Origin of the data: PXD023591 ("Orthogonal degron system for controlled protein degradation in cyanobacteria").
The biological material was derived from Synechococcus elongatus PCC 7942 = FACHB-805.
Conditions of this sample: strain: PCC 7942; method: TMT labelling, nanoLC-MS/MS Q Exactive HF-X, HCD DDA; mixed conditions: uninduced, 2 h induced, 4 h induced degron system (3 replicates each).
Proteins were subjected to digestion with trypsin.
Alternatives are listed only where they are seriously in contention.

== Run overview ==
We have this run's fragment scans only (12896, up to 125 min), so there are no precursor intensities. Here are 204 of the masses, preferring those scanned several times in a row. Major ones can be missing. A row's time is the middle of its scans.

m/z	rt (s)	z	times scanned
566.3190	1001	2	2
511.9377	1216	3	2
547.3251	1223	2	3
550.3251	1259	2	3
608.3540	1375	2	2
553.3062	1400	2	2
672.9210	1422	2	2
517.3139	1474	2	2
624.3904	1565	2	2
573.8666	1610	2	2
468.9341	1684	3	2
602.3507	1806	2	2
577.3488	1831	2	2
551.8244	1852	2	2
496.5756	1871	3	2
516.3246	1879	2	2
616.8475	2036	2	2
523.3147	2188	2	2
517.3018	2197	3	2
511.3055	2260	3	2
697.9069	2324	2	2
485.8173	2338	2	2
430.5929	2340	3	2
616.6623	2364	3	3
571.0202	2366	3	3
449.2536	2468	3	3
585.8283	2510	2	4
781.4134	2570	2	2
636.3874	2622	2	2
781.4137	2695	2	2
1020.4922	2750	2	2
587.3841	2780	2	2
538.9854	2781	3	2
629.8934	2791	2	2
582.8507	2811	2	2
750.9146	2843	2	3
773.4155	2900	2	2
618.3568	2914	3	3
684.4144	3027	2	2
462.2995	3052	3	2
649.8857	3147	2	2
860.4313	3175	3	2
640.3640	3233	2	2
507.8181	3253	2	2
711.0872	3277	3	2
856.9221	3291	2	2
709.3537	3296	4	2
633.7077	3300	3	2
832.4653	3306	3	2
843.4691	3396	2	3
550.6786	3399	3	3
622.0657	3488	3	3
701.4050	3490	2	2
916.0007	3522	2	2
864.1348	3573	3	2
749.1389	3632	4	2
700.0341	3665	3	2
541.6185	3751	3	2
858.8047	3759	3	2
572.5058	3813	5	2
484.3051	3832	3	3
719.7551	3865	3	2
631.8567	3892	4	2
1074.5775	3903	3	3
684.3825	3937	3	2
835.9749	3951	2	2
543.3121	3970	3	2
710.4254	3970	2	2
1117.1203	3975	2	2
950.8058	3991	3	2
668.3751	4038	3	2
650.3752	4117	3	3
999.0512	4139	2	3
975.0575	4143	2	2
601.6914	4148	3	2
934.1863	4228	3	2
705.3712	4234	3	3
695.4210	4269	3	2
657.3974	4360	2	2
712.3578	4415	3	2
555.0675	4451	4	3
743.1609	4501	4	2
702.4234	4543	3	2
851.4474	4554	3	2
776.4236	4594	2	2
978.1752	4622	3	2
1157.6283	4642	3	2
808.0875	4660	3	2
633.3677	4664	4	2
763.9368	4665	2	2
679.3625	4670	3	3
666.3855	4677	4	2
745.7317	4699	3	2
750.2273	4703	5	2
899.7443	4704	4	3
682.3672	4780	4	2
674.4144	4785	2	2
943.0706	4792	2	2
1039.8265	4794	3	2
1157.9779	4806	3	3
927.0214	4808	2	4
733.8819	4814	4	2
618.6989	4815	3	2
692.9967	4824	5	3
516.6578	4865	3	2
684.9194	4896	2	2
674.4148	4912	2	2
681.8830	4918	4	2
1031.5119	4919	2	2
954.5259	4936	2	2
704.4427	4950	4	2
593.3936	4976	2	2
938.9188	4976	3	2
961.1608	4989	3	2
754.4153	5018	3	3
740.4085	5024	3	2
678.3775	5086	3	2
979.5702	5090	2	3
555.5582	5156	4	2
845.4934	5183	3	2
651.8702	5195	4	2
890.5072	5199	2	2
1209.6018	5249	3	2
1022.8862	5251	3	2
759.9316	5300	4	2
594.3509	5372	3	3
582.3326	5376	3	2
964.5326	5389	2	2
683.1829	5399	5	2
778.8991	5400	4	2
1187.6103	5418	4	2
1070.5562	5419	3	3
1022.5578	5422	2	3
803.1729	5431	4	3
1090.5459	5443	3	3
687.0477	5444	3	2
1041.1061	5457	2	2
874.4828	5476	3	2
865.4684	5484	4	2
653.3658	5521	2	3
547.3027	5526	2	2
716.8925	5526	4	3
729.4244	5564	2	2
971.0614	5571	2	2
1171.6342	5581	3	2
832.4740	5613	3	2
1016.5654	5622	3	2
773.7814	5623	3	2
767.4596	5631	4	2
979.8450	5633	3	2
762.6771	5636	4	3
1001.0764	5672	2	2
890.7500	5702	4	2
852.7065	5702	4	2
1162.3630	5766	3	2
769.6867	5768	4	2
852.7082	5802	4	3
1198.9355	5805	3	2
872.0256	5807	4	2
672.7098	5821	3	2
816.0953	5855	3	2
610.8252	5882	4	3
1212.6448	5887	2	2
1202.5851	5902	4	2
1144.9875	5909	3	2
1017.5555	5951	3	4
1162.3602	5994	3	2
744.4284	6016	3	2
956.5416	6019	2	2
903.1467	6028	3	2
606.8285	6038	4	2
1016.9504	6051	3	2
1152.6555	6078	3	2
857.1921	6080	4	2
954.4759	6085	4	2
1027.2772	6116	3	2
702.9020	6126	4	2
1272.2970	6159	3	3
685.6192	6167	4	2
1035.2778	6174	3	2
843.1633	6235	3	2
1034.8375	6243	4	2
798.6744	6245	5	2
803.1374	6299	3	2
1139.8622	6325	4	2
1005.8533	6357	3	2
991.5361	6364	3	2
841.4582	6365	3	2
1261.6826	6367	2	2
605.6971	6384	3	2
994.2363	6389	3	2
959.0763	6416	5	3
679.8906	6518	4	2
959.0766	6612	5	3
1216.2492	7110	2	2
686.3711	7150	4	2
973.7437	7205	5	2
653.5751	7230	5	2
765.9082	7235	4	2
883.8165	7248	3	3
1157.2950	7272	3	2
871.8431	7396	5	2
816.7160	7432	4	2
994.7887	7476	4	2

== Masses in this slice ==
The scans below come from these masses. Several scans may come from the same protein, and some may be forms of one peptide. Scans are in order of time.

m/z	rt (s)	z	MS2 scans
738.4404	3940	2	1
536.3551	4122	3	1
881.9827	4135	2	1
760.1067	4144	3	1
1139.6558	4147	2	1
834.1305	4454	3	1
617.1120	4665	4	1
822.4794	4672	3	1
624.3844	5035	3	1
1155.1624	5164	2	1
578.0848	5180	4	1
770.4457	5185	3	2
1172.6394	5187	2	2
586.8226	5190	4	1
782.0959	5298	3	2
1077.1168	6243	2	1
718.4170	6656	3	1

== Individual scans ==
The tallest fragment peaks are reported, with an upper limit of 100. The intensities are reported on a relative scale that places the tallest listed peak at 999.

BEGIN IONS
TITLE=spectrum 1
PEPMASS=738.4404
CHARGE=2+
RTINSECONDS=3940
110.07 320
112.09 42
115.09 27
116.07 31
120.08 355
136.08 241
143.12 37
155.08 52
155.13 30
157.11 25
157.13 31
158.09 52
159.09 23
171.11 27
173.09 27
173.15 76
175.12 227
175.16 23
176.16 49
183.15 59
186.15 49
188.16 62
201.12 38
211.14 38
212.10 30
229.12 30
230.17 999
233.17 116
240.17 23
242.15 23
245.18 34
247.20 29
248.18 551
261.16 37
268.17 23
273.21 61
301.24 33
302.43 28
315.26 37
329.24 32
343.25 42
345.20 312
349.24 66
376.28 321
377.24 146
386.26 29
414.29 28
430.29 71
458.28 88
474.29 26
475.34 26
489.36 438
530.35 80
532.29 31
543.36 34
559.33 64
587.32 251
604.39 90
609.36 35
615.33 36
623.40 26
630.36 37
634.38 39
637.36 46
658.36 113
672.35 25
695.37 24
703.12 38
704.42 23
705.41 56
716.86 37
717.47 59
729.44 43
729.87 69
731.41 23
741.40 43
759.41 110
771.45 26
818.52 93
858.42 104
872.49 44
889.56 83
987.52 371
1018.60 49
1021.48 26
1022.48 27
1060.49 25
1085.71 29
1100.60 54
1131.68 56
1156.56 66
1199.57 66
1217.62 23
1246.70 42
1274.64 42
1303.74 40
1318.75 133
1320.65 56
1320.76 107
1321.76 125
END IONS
Ions assigned: y1+ +K[TMT6plex] 376.28, y2+ +I 489.36, y3+ +D 604.39, y4+ +L 717.47, y5+ +T 818.52, y6+ +A 889.56, y7+ +E 1018.60, y8+ +L 1131.68, b1+ +[TMT6plex]-D 345.20, b2+ +L 458.28, b3+ +E 587.32, b4+ +A 658.36, b5+ +T 759.41, b6+ +L 872.49, b7+ +D 987.52, b8+ +I 1100.60, b5-H2O+ 741.40, a2+ 430.29, a3+ 559.33, a4+ 630.36, a5+ 731.41, precursor-H2O++ 729.44, tag ion 230.17
Match: [TMT6plex]-DLEATLDIK[TMT6plex]
Chance of being right: 99%
Protein: Anti-sigma K factor RskA C-terminal domain-containing protein (Synpcc7942_2005, Q31LN4)

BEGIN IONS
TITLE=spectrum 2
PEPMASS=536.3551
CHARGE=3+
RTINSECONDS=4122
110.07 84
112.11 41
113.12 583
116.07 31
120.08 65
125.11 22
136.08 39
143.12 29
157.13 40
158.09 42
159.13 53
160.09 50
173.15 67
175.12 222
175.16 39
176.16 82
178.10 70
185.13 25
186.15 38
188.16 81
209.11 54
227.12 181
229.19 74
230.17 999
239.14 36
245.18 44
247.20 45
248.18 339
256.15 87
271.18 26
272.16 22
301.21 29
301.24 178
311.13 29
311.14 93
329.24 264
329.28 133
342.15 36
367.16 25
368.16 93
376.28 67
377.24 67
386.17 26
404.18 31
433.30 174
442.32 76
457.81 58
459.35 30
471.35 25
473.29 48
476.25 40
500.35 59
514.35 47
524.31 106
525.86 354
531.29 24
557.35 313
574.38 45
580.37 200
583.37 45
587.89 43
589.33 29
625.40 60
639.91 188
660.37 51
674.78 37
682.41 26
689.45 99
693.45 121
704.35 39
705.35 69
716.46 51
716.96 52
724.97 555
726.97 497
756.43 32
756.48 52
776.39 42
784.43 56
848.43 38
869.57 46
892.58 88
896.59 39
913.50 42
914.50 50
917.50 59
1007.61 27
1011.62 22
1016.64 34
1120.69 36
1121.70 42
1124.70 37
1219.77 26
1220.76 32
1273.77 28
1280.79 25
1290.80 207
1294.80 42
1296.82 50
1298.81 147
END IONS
Ions assigned: y1+ +K[TMT6plex] 376.28, y2+ +G 433.30, y3+ +F 580.37, y4+ +L 693.45, y5++ +K[TMT6plex] 525.86, y6++ +D 583.37, y7++ +L 639.91, b1+ +[TMT6plex]-V 329.24, b2+ +L 442.32, b3+ +D 557.35, b4++ +K[TMT6plex] 457.81, b5++ +L 514.35, b6++ +F 587.89, b4-H2O+ 896.59, a1+ 301.24, imm(F) 120.08, tag ion 230.17
Match: [TMT6plex]-VLDK[TMT6plex]LFGK[TMT6plex]
Chance of being right: 99%
Protein: Uncharacterized protein (Synpcc7942_0259, Q31RM8)

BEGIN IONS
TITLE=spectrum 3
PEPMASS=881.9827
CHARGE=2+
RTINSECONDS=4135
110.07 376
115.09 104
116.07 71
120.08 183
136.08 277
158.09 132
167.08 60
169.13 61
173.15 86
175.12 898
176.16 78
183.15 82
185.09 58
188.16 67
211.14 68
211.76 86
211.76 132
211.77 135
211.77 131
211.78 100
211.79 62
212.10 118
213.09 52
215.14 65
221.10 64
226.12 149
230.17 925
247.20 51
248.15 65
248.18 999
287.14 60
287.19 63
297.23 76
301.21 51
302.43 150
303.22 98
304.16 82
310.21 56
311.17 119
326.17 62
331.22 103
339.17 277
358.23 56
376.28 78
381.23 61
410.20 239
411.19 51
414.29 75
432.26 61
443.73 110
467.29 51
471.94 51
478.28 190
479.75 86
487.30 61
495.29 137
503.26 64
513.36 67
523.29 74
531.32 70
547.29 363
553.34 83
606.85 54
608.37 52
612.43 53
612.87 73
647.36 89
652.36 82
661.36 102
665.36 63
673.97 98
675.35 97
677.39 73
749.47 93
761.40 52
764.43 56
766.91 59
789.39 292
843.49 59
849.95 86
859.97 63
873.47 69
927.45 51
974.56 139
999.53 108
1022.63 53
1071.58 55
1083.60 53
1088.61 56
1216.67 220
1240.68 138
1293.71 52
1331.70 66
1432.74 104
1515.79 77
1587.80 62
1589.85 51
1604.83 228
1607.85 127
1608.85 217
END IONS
Ions assigned: y1+ +R 175.12, y2+ +E 304.16, y5+ +FTL 665.36, y6+ +V 764.43, y8+ +PL 974.56, y9+ +N 1088.61, y10+ +Q 1216.67, y11+ +D 1331.70, y12+ +T 1432.74, b1+ +[TMT6plex]-T 331.22, b2+ +T 432.26, b3+ +D 547.29, b4+ +Q 675.35, b5+ +N 789.39, b7+ +PL 999.53, y1-NH3+ 158.09, y2-NH3+ 287.14, y9-NH3+ 1071.58, a1+ 303.22, a5+ 761.40, precursor-NH3++ 873.47, int PLV 310.21, imm(F) 120.08, tag ion 230.17
Match: [TMT6plex]-TTDQNPLVFTLER
Chance of being right: 99%
Protein: Anti-sigma K factor RskA C-terminal domain-containing protein (Synpcc7942_2005, Q31LN4)

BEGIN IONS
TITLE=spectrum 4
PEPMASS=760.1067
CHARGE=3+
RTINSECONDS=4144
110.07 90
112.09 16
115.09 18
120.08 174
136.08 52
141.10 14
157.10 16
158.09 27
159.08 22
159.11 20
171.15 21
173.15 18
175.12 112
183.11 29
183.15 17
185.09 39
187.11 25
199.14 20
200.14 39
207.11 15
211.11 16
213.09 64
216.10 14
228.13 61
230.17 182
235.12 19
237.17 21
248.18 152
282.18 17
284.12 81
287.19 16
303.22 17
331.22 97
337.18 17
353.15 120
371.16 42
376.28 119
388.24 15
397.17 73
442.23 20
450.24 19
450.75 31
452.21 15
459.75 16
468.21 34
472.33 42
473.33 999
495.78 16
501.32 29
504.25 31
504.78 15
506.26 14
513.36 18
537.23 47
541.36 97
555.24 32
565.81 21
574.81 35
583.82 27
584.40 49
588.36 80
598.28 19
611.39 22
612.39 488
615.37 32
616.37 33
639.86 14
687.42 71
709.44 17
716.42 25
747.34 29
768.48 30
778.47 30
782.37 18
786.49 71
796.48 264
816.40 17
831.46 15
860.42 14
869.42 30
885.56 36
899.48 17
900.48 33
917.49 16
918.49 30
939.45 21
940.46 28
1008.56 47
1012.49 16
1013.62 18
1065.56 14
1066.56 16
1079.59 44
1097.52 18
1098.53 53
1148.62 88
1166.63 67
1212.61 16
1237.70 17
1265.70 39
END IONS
Ions assigned: y1+ +K[TMT6plex] 376.28, y2+ +P 473.33, y2++ 237.17, y3+ +D 588.36, y4+ +V 687.42, y5+ +V 786.49, y6+ +V 885.56, y7+ +Q 1013.62, b1+ +[TMT6plex]-T 331.22, b3+ +PL 541.36, b4+ +A 612.39, b5+ +P 709.44, b6+ +S 796.48, b8+ +PD 1008.56, b9+ +A 1079.59, b10+ +S 1166.63, b11+ +V 1265.70, y5-H2O+ 768.48, b6-H2O+ 778.47, b10-H2O+ 1148.62, a1+ 303.22, a3+ 513.36, a4+ 584.40, a11+ 1237.70, int PS-CO 157.10, int AS 159.08, int SV-CO 159.11, int VV-CO 171.15, int PS 185.09, int SV 187.11, int VV 199.14, int VQ-CO 200.14, int PD 213.09, int VQ 228.13, int PLA 282.18, int PDA 284.12, int SPDA 371.16, int PSPD 397.17, int PSPDA 468.21, int PSPDAS 555.24, int PDASVQ 598.28, tag ion 230.17
Match: [TMT6plex]-TPLAPSPDASVQVVVDPK[TMT6plex]
Chance of being right: 99%
Protein: Anti-sigma K factor RskA C-terminal domain-containing protein (Synpcc7942_2005, Q31LN4)
Further peaks fit a co-eluting peptide: [TMT6plex]-ASLNTNSFISAASFQETTR (3+), giving y1+ 175.12, b2+ 388.24, b3+ 501.32, y4+ 506.26, b4+ 615.37, b5+ 716.42, b7+ 917.49, y8+ 939.45, y10+ 1097.52

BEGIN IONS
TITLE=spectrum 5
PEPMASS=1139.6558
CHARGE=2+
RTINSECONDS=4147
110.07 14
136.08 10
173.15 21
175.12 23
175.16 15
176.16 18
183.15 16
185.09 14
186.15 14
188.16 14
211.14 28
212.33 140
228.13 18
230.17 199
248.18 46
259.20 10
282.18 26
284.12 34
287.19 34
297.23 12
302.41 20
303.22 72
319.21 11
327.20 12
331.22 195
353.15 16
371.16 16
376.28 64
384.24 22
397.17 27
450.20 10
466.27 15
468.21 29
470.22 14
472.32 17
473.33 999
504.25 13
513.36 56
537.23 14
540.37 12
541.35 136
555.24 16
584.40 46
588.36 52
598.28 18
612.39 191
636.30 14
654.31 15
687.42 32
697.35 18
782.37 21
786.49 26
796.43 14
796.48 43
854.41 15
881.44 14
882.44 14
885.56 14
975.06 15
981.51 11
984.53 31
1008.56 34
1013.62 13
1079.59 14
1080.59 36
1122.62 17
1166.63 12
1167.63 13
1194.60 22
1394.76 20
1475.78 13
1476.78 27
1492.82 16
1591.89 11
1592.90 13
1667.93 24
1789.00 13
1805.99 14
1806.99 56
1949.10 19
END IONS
Same neutral mass as scan 4, in a different charge state and at about the same time. Shared peaks include that scan's b10+, y1+, y2+, y3+, y4+, y5+, y6+ and y7+.
Ions assigned: y1+ +K[TMT6plex] 376.28, y2+ +P 473.33, y3+ +D 588.36, y4+ +V 687.42, y5+ +V 786.49, y6+ +V 885.56, y7+ +Q 1013.62, b1+ +[TMT6plex]-T 331.22, b3+ +PL 541.35, b4+ +A 612.39, b6+ +PS 796.48, b8+ +PD 1008.56, b9+ +A 1079.59, b10+ +S 1166.63, b13+ +VQV 1492.82, b14+ +V 1591.89, b16+ +VD 1805.99, a1+ 303.22, a3+ 513.36, a4+ 584.40, int PL-CO 183.15, int PS 185.09, int PL 211.14, int VQ 228.13, int PLA 282.18, int PDA 284.12, int VQV 327.20, int SPDA 371.16, int PSPD 397.17, int PLAPS 466.27, int PSPDA 468.21, int PDASV 470.22, int PSPDAS 555.24, int PDASVQ 598.28, tag ion 230.17, b10+ isotope 1167.63, b14+ isotope 1592.90
Match: [TMT6plex]-TPLAPSPDASVQVVVDPK[TMT6plex]
Chance of being right: 99%
Protein: Anti-sigma K factor RskA C-terminal domain-containing protein (Synpcc7942_2005, Q31LN4)

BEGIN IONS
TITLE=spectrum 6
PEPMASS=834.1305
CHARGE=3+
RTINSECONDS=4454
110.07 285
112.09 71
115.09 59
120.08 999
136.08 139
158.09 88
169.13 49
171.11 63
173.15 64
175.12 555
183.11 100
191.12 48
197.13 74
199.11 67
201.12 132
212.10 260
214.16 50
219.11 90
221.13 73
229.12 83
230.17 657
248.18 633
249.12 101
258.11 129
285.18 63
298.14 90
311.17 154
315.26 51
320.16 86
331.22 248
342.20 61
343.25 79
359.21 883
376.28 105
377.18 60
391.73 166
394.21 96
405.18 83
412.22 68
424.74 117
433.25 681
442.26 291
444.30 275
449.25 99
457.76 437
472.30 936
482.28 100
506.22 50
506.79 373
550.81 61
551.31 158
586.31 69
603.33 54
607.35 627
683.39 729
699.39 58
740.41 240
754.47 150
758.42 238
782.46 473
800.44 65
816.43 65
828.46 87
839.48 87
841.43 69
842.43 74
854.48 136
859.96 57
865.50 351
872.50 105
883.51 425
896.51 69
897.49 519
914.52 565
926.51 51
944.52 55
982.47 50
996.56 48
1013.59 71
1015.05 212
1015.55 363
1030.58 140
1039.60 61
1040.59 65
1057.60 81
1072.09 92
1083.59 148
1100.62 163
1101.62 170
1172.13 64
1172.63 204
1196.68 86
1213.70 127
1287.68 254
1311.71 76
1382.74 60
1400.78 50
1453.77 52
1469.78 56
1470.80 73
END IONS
Ions assigned: y1+ +R 175.12, y2+ +R 331.22, y5+ +NTG 603.33, y8+ +PTI 914.52, y8++ 457.76, y9+ +V 1013.59, y10+ +S 1100.62, y10++ 550.81, y11+ +L 1213.70, y11++ 607.35, y14+ +AAD 1470.80, y16++ +TF 859.96, y19++ +PNV 1015.05, b1+ +[TMT6plex]-E 359.21, b2+ +I 472.30, b4+ +PN 683.39, b5+ +V 782.46, b6+ +T 883.51, b7+ +F 1030.58, b8+ +A 1101.62, b10+ +AD 1287.68, y1-NH3+ 158.09, y5-NH3+ 586.31, y6-NH3+ 699.39, y7-NH3+ 800.44, y8-H2O+ 896.51, y8-NH3+ 897.49, y8-NH3++ 449.25, y9-NH3+ 996.56, y11-NH3+ 1196.68, y12-NH3+ 1311.71, y14-NH3+ 1453.77, b6-H2O+ 865.50, b11-H2O+ 1382.74, b12-H2O+ 1469.78, a2+ 444.30, a5+ 754.47, precursor-NH3+++ 828.46, int VP-CO 169.13, int PT-CO 171.11, int VT-H2O 183.11, int FA-CO 191.12, int VP 197.13, int PT 199.11, int VT 201.12, int PN 212.10, int FA 219.11, int TF-CO 221.13, int DL 229.12, int TF 249.12, int AAD 258.11, int PNV 311.17, int TFA 320.16, int FAAD 405.18, int PNVT 412.22, imm(R-NH3) 112.09, imm(F) 120.08, tag ion 230.17, y19++ isotope 1015.55
Match: [TMT6plex]-EIPNVTFAADLSVPTINTGRR
Chance of being right: 99%
Protein: Uncharacterized protein (Synpcc7942_0259, Q31RM8)

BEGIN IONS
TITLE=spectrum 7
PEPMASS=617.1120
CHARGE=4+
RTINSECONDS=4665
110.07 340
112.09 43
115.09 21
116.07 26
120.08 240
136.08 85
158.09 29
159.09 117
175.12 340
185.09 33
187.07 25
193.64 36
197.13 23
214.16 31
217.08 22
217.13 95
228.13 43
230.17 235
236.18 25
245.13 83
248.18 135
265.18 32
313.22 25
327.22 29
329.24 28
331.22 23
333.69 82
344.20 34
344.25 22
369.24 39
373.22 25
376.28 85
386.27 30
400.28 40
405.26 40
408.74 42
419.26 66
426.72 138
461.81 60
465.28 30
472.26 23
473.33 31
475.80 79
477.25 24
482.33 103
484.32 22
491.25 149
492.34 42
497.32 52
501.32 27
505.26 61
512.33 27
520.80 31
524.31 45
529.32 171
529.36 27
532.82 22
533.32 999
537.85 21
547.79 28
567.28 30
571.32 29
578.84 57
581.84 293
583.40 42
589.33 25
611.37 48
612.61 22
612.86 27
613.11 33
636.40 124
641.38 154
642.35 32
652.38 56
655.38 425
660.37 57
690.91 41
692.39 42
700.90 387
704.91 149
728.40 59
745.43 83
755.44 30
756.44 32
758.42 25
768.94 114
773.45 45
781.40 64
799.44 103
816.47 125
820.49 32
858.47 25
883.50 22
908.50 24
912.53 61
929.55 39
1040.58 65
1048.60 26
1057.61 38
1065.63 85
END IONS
Ions assigned: y1+ +R 175.12, y2+ +R 331.22, y4+ +VV 529.36, y4++ 265.18, y6+ +SE 745.43, y6++ 373.22, y7+ +A 816.47, y7++ 408.74, y8+ +I 929.55, y8++ 465.28, y9+ +Q 1057.61, y10++ +V 578.84, y11++ +F 652.38, y12++ +P 700.90, y13++ +D 758.42, y15++ +SL 858.47, y19++ 1040.58, b1+ +[TMT6plex]-R 386.27, b1++ 193.64, b4++ +LPG 327.22, b6++ +PS 419.26, b7++ +L 475.80, b8+ +D 1065.63, b8++ 533.32, b9++ +P 581.84, b10++ +F 655.38, b11++ +V 704.91, b12++ +Q 768.94, y1-NH3+ 158.09, y4-NH3+ 512.33, y5-NH3+ 641.38, y6-NH3+ 728.40, y7-NH3+ 799.44, y8-NH3+ 912.53, y9-NH3++ 520.80, y12-NH3++ 692.39, b2-NH3+ 482.33, b4-NH3+ 636.40, b6-NH3+ 820.49, b8-NH3+ 1048.60, b8-H2O++ 524.31, precursor-H2O++++ 612.61, precursor-NH3++++ 612.86, int PS 185.09, int SE 217.08, int PF-CO 217.13, int VQ 228.13, int PF 245.13, int PFV 344.20, int PFVQ 472.26, int PGPSLD 567.28, imm(R-NH3) 112.09, imm(F) 120.08, tag ion 230.17, precursor-NH3++++ isotope 613.11
Match: [TMT6plex]-RLPGPSLDPFVQIASEVVRR
Chance of being right: 99%
Protein: Uncharacterized protein (Synpcc7942_0259, Q31RM8)

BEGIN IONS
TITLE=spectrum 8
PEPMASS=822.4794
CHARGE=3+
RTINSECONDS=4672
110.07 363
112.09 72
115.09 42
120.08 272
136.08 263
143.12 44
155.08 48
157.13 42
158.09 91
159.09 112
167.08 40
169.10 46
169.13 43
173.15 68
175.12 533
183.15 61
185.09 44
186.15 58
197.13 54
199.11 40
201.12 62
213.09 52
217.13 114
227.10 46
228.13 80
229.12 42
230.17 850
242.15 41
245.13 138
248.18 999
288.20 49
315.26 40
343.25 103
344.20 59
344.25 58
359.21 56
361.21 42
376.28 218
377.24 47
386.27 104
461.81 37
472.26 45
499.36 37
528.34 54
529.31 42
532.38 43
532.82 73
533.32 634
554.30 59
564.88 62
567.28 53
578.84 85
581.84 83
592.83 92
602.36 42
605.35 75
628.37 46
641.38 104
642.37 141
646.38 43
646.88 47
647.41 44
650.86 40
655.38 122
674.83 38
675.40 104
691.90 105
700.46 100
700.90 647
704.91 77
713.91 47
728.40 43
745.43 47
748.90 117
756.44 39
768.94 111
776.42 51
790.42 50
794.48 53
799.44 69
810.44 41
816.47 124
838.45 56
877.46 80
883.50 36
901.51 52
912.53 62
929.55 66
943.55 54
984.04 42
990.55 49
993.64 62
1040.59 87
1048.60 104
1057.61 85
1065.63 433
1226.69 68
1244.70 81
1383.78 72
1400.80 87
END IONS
Same neutral mass as scan 7, at another charge and at about the same time. Recurring here: that scan's y1+, y6+, y7+, y8+, y9+, y10++, y12++ and y19++.
Ions assigned: y1+ +R 175.12, y6+ 745.43, y7+ +A 816.47, y8+ +I 929.55, y9+ +Q 1057.61, y9++ 529.31, y10++ +V 578.84, y12+ +PF 1400.80, y12++ 700.90, y18++ 984.04, y19++ +L 1040.59, b1+ +[TMT6plex]-R 386.27, b2+ +L 499.36, b8+ 1065.63, b8++ 533.32, b9++ +P 581.84, b10++ +F 655.38, b11++ +V 704.91, b12++ +Q 768.94, y1-NH3+ 158.09, y5-NH3+ 641.38, y6-NH3+ 728.40, y7-NH3+ 799.44, y8-NH3+ 912.53, y12-NH3+ 1383.78, y12-H2O++ 691.90, b8-NH3+ 1048.60, int PFV 344.20, int PFVQ 472.26, int PGPSLD 567.28, imm(R-NH3) 112.09, imm(F) 120.08, tag ion 230.17
Match: [TMT6plex]-RLPGPSLDPFVQIASEVVRR
Chance of being right: 99%
Protein: Uncharacterized protein (Synpcc7942_0259, Q31RM8)

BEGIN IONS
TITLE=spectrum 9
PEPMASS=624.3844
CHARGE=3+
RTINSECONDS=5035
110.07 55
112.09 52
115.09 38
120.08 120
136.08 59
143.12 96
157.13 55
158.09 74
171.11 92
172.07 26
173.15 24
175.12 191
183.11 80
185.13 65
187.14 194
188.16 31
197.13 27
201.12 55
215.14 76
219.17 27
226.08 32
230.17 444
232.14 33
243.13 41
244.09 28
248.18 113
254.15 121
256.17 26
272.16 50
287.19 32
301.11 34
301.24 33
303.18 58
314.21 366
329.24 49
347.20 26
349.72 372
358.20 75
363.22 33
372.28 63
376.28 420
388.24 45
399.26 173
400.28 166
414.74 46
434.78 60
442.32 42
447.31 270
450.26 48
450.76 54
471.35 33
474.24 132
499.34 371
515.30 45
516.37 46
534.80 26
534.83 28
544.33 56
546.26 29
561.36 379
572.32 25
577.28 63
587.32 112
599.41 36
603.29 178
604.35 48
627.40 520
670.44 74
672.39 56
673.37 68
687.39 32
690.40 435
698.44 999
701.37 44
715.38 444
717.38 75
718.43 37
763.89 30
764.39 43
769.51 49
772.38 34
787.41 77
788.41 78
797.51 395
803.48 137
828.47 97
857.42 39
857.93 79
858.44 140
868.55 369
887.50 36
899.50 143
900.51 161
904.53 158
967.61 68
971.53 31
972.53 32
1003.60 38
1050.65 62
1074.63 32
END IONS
Ions assigned: y1+ +K[TMT6plex] 376.28, y2+ +A 447.31, y3+ +N 561.36, y4+ +E 690.40, y5+ +I 803.48, y6+ +T 904.53, y7+ +V 1003.60, y8+ +A 1074.63, b1+ +[TMT6plex]-G 287.19, b2+ +L 400.28, b3+ +V 499.34, b4+ +Q 627.40, b5+ +A 698.44, b6+ +V 797.51, b7+ +A 868.55, b8+ +V 967.61, y3-NH3+ 544.33, y4-H2O+ 672.39, y4-NH3+ 673.37, y6-NH3+ 887.50, b9-H2O+ 1050.65, a2+ 372.28, a3+ 471.35, a4+ 599.41, a5+ 670.44, a6+ 769.51, int AV-CO 143.12, int AV 171.11, int VT-H2O 183.11, int TI-CO 187.14, int TI-H2O 197.13, int VT 201.12, int TI 215.14, int EN-H2O 226.08, int IE 243.13, int EN 244.09, int AVT-H2O 254.15, int AVT 272.16, int VTI 314.21, tag ion 230.17
Match: [TMT6plex]-GLVQAVAVTIENAK[TMT6plex]
Chance of being right: 99%
Protein: Anti-sigma K factor RskA C-terminal domain-containing protein (Synpcc7942_2005, Q31LN4)
Further peaks fit a co-eluting peptide: [TMT6plex]-EDLQIAIAALGNEAGR (3+), giving y1+ 175.12, y2+ 232.14, y3+ 303.18, b2+ 474.24, y5+ 546.26, b3+ 587.32, y6+ 603.29, b4+ 715.38, y8+ 787.41, b5+ 828.47, y9+ 858.44, b6+ 899.50, y10+ 971.53

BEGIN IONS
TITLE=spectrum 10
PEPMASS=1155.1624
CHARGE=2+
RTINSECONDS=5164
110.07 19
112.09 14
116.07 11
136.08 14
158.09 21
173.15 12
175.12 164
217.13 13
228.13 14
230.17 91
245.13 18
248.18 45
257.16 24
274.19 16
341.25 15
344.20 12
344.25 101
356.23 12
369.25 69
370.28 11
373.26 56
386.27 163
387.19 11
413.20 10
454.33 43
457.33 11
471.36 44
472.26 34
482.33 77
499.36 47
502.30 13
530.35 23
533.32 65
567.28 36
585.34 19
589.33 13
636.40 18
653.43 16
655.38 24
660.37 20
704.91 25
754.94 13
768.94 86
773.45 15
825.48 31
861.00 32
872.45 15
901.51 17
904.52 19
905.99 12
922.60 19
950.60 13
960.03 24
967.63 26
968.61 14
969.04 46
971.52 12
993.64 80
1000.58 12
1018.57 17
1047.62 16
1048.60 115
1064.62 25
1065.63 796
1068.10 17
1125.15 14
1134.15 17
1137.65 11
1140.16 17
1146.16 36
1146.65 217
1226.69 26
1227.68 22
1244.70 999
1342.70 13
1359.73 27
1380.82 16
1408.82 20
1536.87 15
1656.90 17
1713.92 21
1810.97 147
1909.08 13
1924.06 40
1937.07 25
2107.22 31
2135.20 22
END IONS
Relative to scan 8, this peptide measures about 156.11 Da lighter. The peaks in common include that scan's b1+, b2+, b8+, b10++, b11++, b12++ and y1+. Shifted by that mass: scan 8's y6+ to 589.33 (y5+ here), y7+ to 660.37 (y6+ here), y8+ to 773.45 (y7+ here), y9+ to 901.51 (y8+ here), y12+ to 1244.70 (y11+ here).
Ions assigned: y1+ +R 175.12, y2+ +V 274.19, y3+ +V 373.26, y4+ +E 502.30, y5+ +S 589.33, y6+ +A 660.37, y7+ +I 773.45, y8+ +Q 901.51, y9+ +V 1000.58, y11+ +PF 1244.70, y12+ +D 1359.73, y15+ +PSL 1656.90, y16+ +G 1713.92, y17+ +P 1810.97, y17++ 905.99, y18+ +L 1924.06, b1+ +[TMT6plex]-R 386.27, b2+ +L 499.36, b4+ +PG 653.43, b7+ +PSL 950.60, b8+ +D 1065.63, b10++ +PF 655.38, b11+ +V 1408.82, b11++ 704.91, b12+ +Q 1536.87, b12++ 768.94, b13++ +I 825.48, b14++ +A 861.00, b15++ +S 904.52, b16+ +E 1937.07, b16++ 969.04, b17++ +V 1018.57, b18+ +V 2135.20, b18++ 1068.10, y1-NH3+ 158.09, y2-NH3+ 257.16, y3-NH3+ 356.23, y11-H2O+ 1226.69, y11-NH3+ 1227.68, y12-NH3+ 1342.70, b2-NH3+ 482.33, b4-NH3+ 636.40, b8-H2O+ 1047.62, b8-NH3+ 1048.60, b16-H2O++ 960.03, a2+ 471.36, a7+ 922.60, a11+ 1380.82, a16+ 1909.08, a18+ 2107.22, precursor-H2O++ 1146.16, precursor-NH3++ 1146.65, int PF-CO 217.13, int VQ 228.13, int PF 245.13, int PFV 344.20, int ASEV 387.19, int PSLD 413.20, int PFVQ 472.26, int PGPSLD 567.28, int PFVQI 585.34, imm(R-NH3) 112.09, tag ion 230.17
Match: [TMT6plex]-RLPGPSLDPFVQIASEVVR
Chance of being right: 99%
Protein: Uncharacterized protein (Synpcc7942_0259, Q31RM8)

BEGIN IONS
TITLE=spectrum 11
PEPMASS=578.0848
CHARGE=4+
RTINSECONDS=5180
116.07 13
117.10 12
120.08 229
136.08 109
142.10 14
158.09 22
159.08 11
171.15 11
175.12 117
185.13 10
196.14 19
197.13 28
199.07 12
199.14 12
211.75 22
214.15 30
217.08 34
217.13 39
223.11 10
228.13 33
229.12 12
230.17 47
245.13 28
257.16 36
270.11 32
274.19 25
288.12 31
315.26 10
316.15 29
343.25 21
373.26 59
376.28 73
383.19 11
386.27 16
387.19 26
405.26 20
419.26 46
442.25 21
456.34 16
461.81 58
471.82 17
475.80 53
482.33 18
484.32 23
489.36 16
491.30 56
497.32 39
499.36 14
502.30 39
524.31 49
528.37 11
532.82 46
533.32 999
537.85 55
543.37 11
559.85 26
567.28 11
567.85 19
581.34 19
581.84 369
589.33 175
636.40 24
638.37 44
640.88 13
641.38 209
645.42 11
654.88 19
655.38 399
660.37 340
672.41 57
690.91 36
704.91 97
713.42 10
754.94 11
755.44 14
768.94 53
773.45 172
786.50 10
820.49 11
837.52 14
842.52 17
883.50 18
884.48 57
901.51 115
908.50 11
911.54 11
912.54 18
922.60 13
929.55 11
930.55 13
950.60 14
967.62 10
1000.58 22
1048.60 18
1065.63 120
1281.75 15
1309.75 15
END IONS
Same neutral mass as scan 10, in a different charge state and at about the same time. Recurring here: scan 10's y2+, y3+, y4+, y5+, y6+, y7+, y8+ and y9+.
Ions assigned: y1+ +R 175.12, y2+ +V 274.19, y3+ +V 373.26, y4+ +E 502.30, y5+ +S 589.33, y6+ +A 660.37, y7+ +I 773.45, y8+ +Q 901.51, y9+ +V 1000.58, b1+ +[TMT6plex]-R 386.27, b2+ +L 499.36, b6+ 837.52, b6++ 419.26, b7+ +L 950.60, b7++ 475.80, b8+ +D 1065.63, b8++ 533.32, b9++ +P 581.84, b10+ +F 1309.75, b10++ 655.38, b11++ +V 704.91, b12++ +Q 768.94, y1-NH3+ 158.09, y2-NH3+ 257.16, y7-H2O+ 755.44, y8-H2O+ 883.50, y8-NH3+ 884.48, y8-H2O++ 442.25, b2-NH3+ 482.33, b4-NH3+ 636.40, b6-NH3+ 820.49, b8-NH3+ 1048.60, b8-H2O++ 524.31, a7+ 922.60, a10+ 1281.75, int AS 159.08, int VV-CO 171.15, int IA 185.13, int SE-H2O 199.07, int VV 199.14, int SE 217.08, int PF-CO 217.13, int VQ 228.13, int LD 229.12, int PF 245.13, int ASE-H2O 270.11, int ASE 288.12, int SLD 316.15, int ASEV 387.19, int PGPSLD 567.28, imm(F) 120.08, tag ion 230.17
Match: [TMT6plex]-RLPGPSLDPFVQIASEVVR
Chance of being right: 99%
Protein: Uncharacterized protein (Synpcc7942_0259, Q31RM8)

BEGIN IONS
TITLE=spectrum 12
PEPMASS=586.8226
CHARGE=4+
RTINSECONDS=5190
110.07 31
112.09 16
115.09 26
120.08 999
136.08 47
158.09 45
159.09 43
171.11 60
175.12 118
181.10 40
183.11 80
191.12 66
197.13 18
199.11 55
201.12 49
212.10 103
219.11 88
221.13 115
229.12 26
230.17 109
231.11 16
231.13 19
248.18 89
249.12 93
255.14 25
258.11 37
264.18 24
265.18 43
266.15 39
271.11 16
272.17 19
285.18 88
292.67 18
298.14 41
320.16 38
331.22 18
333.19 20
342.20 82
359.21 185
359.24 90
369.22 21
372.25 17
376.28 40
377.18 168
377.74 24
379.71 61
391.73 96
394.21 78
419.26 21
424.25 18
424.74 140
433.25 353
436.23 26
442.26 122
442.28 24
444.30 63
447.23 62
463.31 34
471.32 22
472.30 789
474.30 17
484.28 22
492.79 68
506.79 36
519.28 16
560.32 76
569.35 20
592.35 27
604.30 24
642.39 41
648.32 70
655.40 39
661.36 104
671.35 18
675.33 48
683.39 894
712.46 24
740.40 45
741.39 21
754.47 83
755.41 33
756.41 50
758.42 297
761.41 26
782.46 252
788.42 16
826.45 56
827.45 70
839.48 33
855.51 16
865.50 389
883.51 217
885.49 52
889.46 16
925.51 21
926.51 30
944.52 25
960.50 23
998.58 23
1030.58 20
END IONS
Against scan 6, the neutral mass is about 156.11 Da lighter. The peaks in common include that scan's b1+, b2+, b4+, b5+, b6+, b7+ and y1+. Shifted by that mass, divided by the ion's charge: that scan's y5+ to 447.23 (y4+ here), y8+ to 758.42 (y7+ here), y8++ to 379.71 (y7++ here), y10+ to 944.52 (y9+ here).
Ions assigned: y1+ +R 175.12, y3+ +TG 333.19, y4+ +N 447.23, y5+ +I 560.32, y6+ +T 661.36, y7+ +P 758.42, y7++ 379.71, y9+ +SV 944.52, b1+ +[TMT6plex]-E 359.21, b2+ +I 472.30, b3+ +P 569.35, b4+ +N 683.39, b5+ +V 782.46, b6+ +T 883.51, b7+ +F 1030.58, y1-NH3+ 158.09, y7-H2O+ 740.40, y7-NH3+ 741.39, y8-H2O+ 839.48, b6-H2O+ 865.50, a1+ 331.22, a2+ 444.30, a4+ 655.40, a5+ 754.47, a6+ 855.51, int PT-CO 171.11, int PT-H2O 181.10, int VT-H2O 183.11, int FA-CO 191.12, int VP 197.13, int PT 199.11, int VT 201.12, int PN 212.10, int FA 219.11, int TF-CO 221.13, int DL 229.12, int TF-H2O 231.11, int TF 249.12, int AAD 258.11, int TFA 320.16, imm(R-NH3) 112.09, imm(F) 120.08, tag ion 230.17
Match: [TMT6plex]-EIPNVTFAADLSVPTINTGR
Chance of being right: 99%
Protein: Uncharacterized protein (Synpcc7942_0259, Q31RM8)

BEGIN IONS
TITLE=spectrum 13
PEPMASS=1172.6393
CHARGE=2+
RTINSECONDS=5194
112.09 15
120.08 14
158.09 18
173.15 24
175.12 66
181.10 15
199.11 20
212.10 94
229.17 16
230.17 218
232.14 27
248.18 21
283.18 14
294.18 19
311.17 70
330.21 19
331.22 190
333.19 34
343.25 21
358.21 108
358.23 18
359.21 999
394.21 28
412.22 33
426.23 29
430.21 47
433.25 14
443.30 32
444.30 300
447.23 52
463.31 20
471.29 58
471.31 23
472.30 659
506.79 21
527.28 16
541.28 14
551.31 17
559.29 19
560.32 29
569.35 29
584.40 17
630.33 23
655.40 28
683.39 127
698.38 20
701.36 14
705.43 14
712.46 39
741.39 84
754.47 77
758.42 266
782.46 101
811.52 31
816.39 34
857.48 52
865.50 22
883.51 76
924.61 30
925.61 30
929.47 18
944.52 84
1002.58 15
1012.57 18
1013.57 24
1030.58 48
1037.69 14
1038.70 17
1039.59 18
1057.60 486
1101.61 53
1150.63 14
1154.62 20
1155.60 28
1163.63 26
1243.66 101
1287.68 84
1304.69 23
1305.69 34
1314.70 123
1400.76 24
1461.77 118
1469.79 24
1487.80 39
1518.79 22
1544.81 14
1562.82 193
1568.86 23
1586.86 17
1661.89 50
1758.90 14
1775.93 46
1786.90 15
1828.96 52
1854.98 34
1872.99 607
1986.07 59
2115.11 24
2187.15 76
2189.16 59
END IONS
The same neutral mass as scan 12, in a different charge state and at about the same time. Shared peaks include scan 12's b6+, b7+, y1+, y3+, y4+, y5+, y7+ and y9+.
Ions assigned: y1+ +R 175.12, y2+ +G 232.14, y3+ +T 333.19, y4+ +N 447.23, y5+ +I 560.32, y7+ +PT 758.42, y8+ +V 857.48, y9+ +S 944.52, y10+ +L 1057.60, y12+ +AD 1243.66, y13+ +A 1314.70, y14+ +F 1461.77, y15+ +T 1562.82, y16+ +V 1661.89, y17+ +N 1775.93, y18+ +P 1872.99, y19+ +I 1986.07, b1+ +[TMT6plex]-E 359.21, b2+ +I 472.30, b3+ +P 569.35, b4+ +N 683.39, b5+ +V 782.46, b6+ +T 883.51, b7+ +F 1030.58, b8+ +A 1101.61, b10+ +AD 1287.68, b11+ +L 1400.76, b12+ +S 1487.80, b13+ +V 1586.86, y1-NH3+ 158.09, y4-NH3+ 430.21, y7-NH3+ 741.39, y10-H2O+ 1039.59, y11-NH3+ 1155.60, y15-H2O+ 1544.81, y17-NH3+ 1758.90, y18-H2O+ 1854.98, b6-H2O+ 865.50, b7-H2O+ 1012.57, b12-H2O+ 1469.79, b13-H2O+ 1568.86, a1+ 331.22, a2+ 444.30, a4+ 655.40, a5+ 754.47, a7+ 1002.58, precursor-H2O++ 1163.63, int PT-H2O 181.10, int PT 199.11, int PN 212.10, int PNV 311.17, int PNVT 412.22, int PTIN 426.23, int PTINT 527.28, int PNVTF 559.29, int PNVTFA 630.33, imm(R-NH3) 112.09, imm(F) 120.08, tag ion 230.17
Match: [TMT6plex]-EIPNVTFAADLSVPTINTGR
Chance of being right: 99%
Protein: Uncharacterized protein (Synpcc7942_0259, Q31RM8)
Further peaks fit a co-eluting peptide: [TMT6plex]-LQLQVLLPTATGGDIESK[TMT6plex] (2+), giving y2+ 463.31, b2+ 471.31, b3+ 584.40, y4+ 705.43, b4+ 712.46, b5+ 811.52, b6+ 924.61, b7+ 1037.69, y11+ 1304.69

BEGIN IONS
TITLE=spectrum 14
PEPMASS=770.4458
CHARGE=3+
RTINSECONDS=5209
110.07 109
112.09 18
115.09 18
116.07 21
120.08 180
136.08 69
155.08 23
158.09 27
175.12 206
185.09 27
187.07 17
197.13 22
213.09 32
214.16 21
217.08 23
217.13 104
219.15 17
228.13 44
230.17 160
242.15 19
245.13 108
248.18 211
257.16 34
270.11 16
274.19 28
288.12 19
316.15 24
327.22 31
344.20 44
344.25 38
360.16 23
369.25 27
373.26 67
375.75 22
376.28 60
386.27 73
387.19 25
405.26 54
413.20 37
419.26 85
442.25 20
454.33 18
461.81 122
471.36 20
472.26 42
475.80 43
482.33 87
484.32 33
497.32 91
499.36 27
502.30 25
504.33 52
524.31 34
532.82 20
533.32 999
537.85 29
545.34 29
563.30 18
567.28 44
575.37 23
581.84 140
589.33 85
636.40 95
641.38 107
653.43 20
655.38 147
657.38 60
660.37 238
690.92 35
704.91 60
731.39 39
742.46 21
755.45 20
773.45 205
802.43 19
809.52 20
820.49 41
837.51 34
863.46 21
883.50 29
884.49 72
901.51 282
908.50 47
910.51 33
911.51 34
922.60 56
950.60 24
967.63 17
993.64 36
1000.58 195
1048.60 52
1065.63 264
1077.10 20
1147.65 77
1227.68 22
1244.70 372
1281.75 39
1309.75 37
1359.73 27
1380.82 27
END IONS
The same neutral mass as scan 10, at another charge. Shared peaks include that scan's y4+, y5+, y6+, y7+, y8+, y9+, y11+ and y12+.
Ions assigned: y1+ +R 175.12, y2+ +V 274.19, y3+ +V 373.26, y4+ +E 502.30, y5+ +S 589.33, y6+ +A 660.37, y7+ +I 773.45, y8+ +Q 901.51, y9+ +V 1000.58, y10+ +F 1147.65, y11+ +P 1244.70, y12+ +D 1359.73, b1+ +[TMT6plex]-R 386.27, b2+ +L 499.36, b4+ +PG 653.43, b4++ 327.22, b5++ +P 375.75, b6+ +S 837.51, b6++ 419.26, b7+ +L 950.60, b7++ 475.80, b8+ +D 1065.63, b8++ 533.32, b9++ +P 581.84, b10+ +F 1309.75, b10++ 655.38, b11++ +V 704.91, y1-NH3+ 158.09, y2-NH3+ 257.16, y7-H2O+ 755.45, y8-H2O+ 883.50, y8-NH3+ 884.49, y8-H2O++ 442.25, y11-NH3+ 1227.68, b2-NH3+ 482.33, b4-NH3+ 636.40, b6-NH3+ 820.49, b8-NH3+ 1048.60, b8-H2O++ 524.31, a2+ 471.36, a6+ 809.52, a7+ 922.60, a10+ 1281.75, int PG 155.08, int PS 185.09, int DP 213.09, int QI-CO 214.16, int SE 217.08, int PF-CO 217.13, int VQ 228.13, int QI 242.15, int PF 245.13, int ASE-H2O 270.11, int ASE 288.12, int SLD 316.15, int PFV 344.20, int DPF 360.16, int ASEV 387.19, int PSLD 413.20, int PFVQ 472.26, int PGPSLD 567.28, imm(R-NH3) 112.09, imm(F) 120.08, tag ion 230.17
Match: [TMT6plex]-RLPGPSLDPFVQIASEVVR
Chance of being right: 99%
Protein: Uncharacterized protein (Synpcc7942_0259, Q31RM8)

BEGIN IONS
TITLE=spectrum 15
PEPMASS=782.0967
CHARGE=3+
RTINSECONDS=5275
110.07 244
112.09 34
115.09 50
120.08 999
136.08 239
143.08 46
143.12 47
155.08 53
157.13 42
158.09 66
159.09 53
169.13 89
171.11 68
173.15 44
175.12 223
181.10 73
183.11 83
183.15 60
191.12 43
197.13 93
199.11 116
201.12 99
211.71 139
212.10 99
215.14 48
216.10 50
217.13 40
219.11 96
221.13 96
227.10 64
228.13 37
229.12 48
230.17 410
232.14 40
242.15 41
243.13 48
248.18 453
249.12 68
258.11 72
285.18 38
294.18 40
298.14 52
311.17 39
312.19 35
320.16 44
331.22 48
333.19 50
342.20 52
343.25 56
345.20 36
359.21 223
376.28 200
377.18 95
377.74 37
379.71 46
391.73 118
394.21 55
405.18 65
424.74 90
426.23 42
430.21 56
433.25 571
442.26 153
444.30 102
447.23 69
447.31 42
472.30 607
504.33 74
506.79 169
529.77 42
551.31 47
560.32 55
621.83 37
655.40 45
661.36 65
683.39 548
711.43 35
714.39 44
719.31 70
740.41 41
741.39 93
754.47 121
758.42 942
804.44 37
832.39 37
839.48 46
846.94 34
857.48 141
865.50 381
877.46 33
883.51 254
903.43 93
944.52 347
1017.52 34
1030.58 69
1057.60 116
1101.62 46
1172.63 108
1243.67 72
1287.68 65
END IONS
The same neutral mass as scan 13, in a different charge state. Recurring here: that scan's y3+, y4+, y5+, y7+, y8+, y9+, y10+ and y12+.
Ions assigned: y1+ +R 175.12, y2+ +G 232.14, y3+ +T 333.19, y4+ +N 447.23, y5+ +I 560.32, y6+ +T 661.36, y7+ +P 758.42, y7++ 379.71, y8+ +V 857.48, y9+ +S 944.52, y10+ +L 1057.60, y12+ +AD 1243.67, b1+ +[TMT6plex]-E 359.21, b2+ +I 472.30, b4+ +PN 683.39, b6+ +VT 883.51, b7+ +F 1030.58, b8+ +A 1101.62, b10+ +AD 1287.68, y1-NH3+ 158.09, y4-NH3+ 430.21, y7-H2O+ 740.41, y7-NH3+ 741.39, y8-H2O+ 839.48, b6-H2O+ 865.50, a1+ 331.22, a2+ 444.30, a4+ 655.40, int AA-CO 115.09, int AA 143.08, int VP-CO 169.13, int PT-CO 171.11, int PT-H2O 181.10, int VT-H2O 183.11, int FA-CO 191.12, int VP 197.13, int PT 199.11, int VT 201.12, int PN 212.10, int TI 215.14, int NT 216.10, int FA 219.11, int TF-CO 221.13, int IN 228.13, int DL 229.12, int TF 249.12, int AAD 258.11, int PTI-H2O 294.18, int PNV 311.17, int PTI 312.19, int TFA 320.16, int FAAD 405.18, int PTIN 426.23, imm(R-NH3) 112.09, imm(F) 120.08, tag ion 230.17
Match: [TMT6plex]-EIPNVTFAADLSVPTINTGR
Chance of being right: 99%
Protein: Uncharacterized protein (Synpcc7942_0259, Q31RM8)

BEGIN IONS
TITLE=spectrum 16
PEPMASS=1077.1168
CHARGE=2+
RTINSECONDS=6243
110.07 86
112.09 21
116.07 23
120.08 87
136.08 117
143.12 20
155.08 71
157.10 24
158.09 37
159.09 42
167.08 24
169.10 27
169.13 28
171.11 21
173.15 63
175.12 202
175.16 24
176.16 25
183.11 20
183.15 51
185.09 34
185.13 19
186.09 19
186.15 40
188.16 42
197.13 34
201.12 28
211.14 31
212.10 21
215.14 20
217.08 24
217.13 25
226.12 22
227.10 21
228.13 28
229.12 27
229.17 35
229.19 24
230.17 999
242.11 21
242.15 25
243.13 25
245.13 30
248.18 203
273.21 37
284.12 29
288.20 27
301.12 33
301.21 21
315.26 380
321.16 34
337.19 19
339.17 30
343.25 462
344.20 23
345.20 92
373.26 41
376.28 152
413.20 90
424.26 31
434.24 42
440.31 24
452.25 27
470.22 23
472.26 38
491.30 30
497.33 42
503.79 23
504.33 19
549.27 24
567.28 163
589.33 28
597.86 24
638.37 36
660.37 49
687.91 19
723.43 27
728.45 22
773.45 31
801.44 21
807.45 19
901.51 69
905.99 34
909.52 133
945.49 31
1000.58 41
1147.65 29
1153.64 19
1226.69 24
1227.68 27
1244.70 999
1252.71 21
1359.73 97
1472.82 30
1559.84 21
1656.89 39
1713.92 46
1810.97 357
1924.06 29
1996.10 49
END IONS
Against scan 11, this peptide measures about 156.09 Da lighter. Shared peaks include that scan's y1+, y3+, y5+, y6+, y7+, y8+ and y9+. Shifted by that mass: scan 11's b8+ to 909.52 (b7+ here), b10+ to 1153.64 (b9+ here).
Ions assigned: y1+ +R 175.12, y3+ +VV 373.26, y5+ +SE 589.33, y6+ +A 660.37, y7+ +I 773.45, y8+ +Q 901.51, y9+ +V 1000.58, y10+ +F 1147.65, y11+ +P 1244.70, y12+ +D 1359.73, y13+ +L 1472.82, y14+ +S 1559.84, y15+ +P 1656.89, y16+ +G 1713.92, y17+ +P 1810.97, y17++ 905.99, b1+ +[TMT6plex]-L 343.25, b2+ +P 440.31, b3+ +G 497.33, b7+ 909.52, b9+ +PF 1153.64, b10+ +V 1252.71, y1-NH3+ 158.09, y11-H2O+ 1226.69, y11-NH3+ 1227.68, a1+ 315.26, int PG 155.08, int PS-CO 157.10, int PS-H2O 167.08, int SL-H2O 183.11, int PS 185.09, int IA 185.13, int SL 201.12, int SE 217.08, int PF-CO 217.13, int VQ 228.13, int LD 229.12, int GPS 242.11, int QI 242.15, int PF 245.13, int PGPS 339.17, int PFV 344.20, int PSLD 413.20, int PGPSL 452.25, int PFVQ 472.26, int PGPSLD 567.28, imm(R-NH3) 112.09, imm(F) 120.08, tag ion 230.17
Match: [TMT6plex]-LPGPSLDPFVQIASEVVR
Chance of being right: 99%
Protein: Uncharacterized protein (Synpcc7942_0259, Q31RM8)

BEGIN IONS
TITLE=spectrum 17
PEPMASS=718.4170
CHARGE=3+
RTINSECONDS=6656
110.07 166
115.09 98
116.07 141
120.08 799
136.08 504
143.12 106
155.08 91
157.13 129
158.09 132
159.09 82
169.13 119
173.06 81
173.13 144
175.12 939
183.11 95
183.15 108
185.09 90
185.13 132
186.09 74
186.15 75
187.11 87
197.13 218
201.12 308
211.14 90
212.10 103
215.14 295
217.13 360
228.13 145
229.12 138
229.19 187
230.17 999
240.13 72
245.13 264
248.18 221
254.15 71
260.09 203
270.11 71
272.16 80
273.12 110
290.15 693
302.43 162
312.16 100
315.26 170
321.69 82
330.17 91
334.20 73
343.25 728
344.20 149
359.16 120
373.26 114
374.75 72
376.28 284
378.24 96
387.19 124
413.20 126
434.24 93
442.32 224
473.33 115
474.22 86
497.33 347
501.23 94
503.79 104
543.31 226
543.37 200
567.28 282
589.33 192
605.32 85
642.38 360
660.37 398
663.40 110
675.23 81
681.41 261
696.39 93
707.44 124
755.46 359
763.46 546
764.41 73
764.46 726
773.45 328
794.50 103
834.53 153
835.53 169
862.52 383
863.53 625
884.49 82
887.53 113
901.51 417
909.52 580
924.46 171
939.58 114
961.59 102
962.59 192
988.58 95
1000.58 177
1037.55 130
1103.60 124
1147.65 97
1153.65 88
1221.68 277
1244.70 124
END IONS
The same neutral mass as scan 16, at another charge, but 7 min later. Shared peaks include scan 16's y3+, y5+, y6+, y7+, y8+, y9+, y10+ and y11+.
Ions assigned: y1+ +R 175.12, y3+ +VV 373.26, y5+ +SE 589.33, y6+ +A 660.37, y7+ +I 773.45, y8+ +Q 901.51, y9+ +V 1000.58, y10+ +F 1147.65, y11+ +P 1244.70, b1+ +[TMT6plex]-L 343.25, b3+ +PG 497.33, b5+ +PS 681.41, b6+ +L 794.50, b7+ +D 909.52, b9+ +PF 1153.65, y1-NH3+ 158.09, y8-NH3+ 884.49, b5-H2O+ 663.40, a1+ 315.26, int IAS-H2O 254.15, int IAS 272.16, int PFV 344.20, int ASEV 387.19, int PSLD 413.20, int PGPSLD 567.28, imm(F) 120.08, tag ion 230.17
Match: [TMT6plex]-LPGPSLDPFVQIASEVVR
Chance of being right: 90%
Protein: Uncharacterized protein (Synpcc7942_0259, Q31RM8)

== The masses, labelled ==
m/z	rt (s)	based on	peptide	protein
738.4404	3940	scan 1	[TMT6plex]-DLEATLDIK[TMT6plex]	Anti-sigma K factor RskA C-terminal domain-containing protein (Q31LN4)
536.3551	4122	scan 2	[TMT6plex]-VLDK[TMT6plex]LFGK[TMT6plex]	Uncharacterized protein (Q31RM8)
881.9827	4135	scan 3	[TMT6plex]-TTDQNPLVFTLER	Anti-sigma K factor RskA C-terminal domain-containing protein (Q31LN4)
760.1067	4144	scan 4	[TMT6plex]-TPLAPSPDASVQVVVDPK[TMT6plex]	Anti-sigma K factor RskA C-terminal domain-containing protein (Q31LN4)
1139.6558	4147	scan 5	[TMT6plex]-TPLAPSPDASVQVVVDPK[TMT6plex]	Anti-sigma K factor RskA C-terminal domain-containing protein (Q31LN4)
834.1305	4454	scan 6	[TMT6plex]-EIPNVTFAADLSVPTINTGRR	Uncharacterized protein (Q31RM8)
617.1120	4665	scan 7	[TMT6plex]-RLPGPSLDPFVQIASEVVRR	Uncharacterized protein (Q31RM8)
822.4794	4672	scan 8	[TMT6plex]-RLPGPSLDPFVQIASEVVRR	Uncharacterized protein (Q31RM8)
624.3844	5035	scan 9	[TMT6plex]-GLVQAVAVTIENAK[TMT6plex]	Anti-sigma K factor RskA C-terminal domain-containing protein (Q31LN4)
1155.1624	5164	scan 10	[TMT6plex]-RLPGPSLDPFVQIASEVVR	Uncharacterized protein (Q31RM8)
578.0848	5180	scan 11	[TMT6plex]-RLPGPSLDPFVQIASEVVR	Uncharacterized protein (Q31RM8)
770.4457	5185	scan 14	[TMT6plex]-RLPGPSLDPFVQIASEVVR	Uncharacterized protein (Q31RM8)
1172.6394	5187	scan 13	[TMT6plex]-EIPNVTFAADLSVPTINTGR	Uncharacterized protein (Q31RM8)
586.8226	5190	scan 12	[TMT6plex]-EIPNVTFAADLSVPTINTGR	Uncharacterized protein (Q31RM8)
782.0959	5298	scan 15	[TMT6plex]-EIPNVTFAADLSVPTINTGR	Uncharacterized protein (Q31RM8)
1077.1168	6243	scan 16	[TMT6plex]-LPGPSLDPFVQIASEVVR	Uncharacterized protein (Q31RM8)
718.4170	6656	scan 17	[TMT6plex]-LPGPSLDPFVQIASEVVR	Uncharacterized protein (Q31RM8)

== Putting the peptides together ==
- Scans 1, 3, 4, 5 and 9: 4 peptides of Anti-sigma K factor RskA C-terminal domain-containing protein (Synpcc7942_2005, Q31LN4). These scans cover residues 148-187 and 245-258 of its 273 residues.
- Scans 2, 6, 7, 8, 10, 11, 12, 13, 14, 15, 16 and 17: 6 peptides of Uncharacterized protein (Synpcc7942_0259, Q31RM8). These scans cover residues 2-9 and 71-110 of its 110 residues.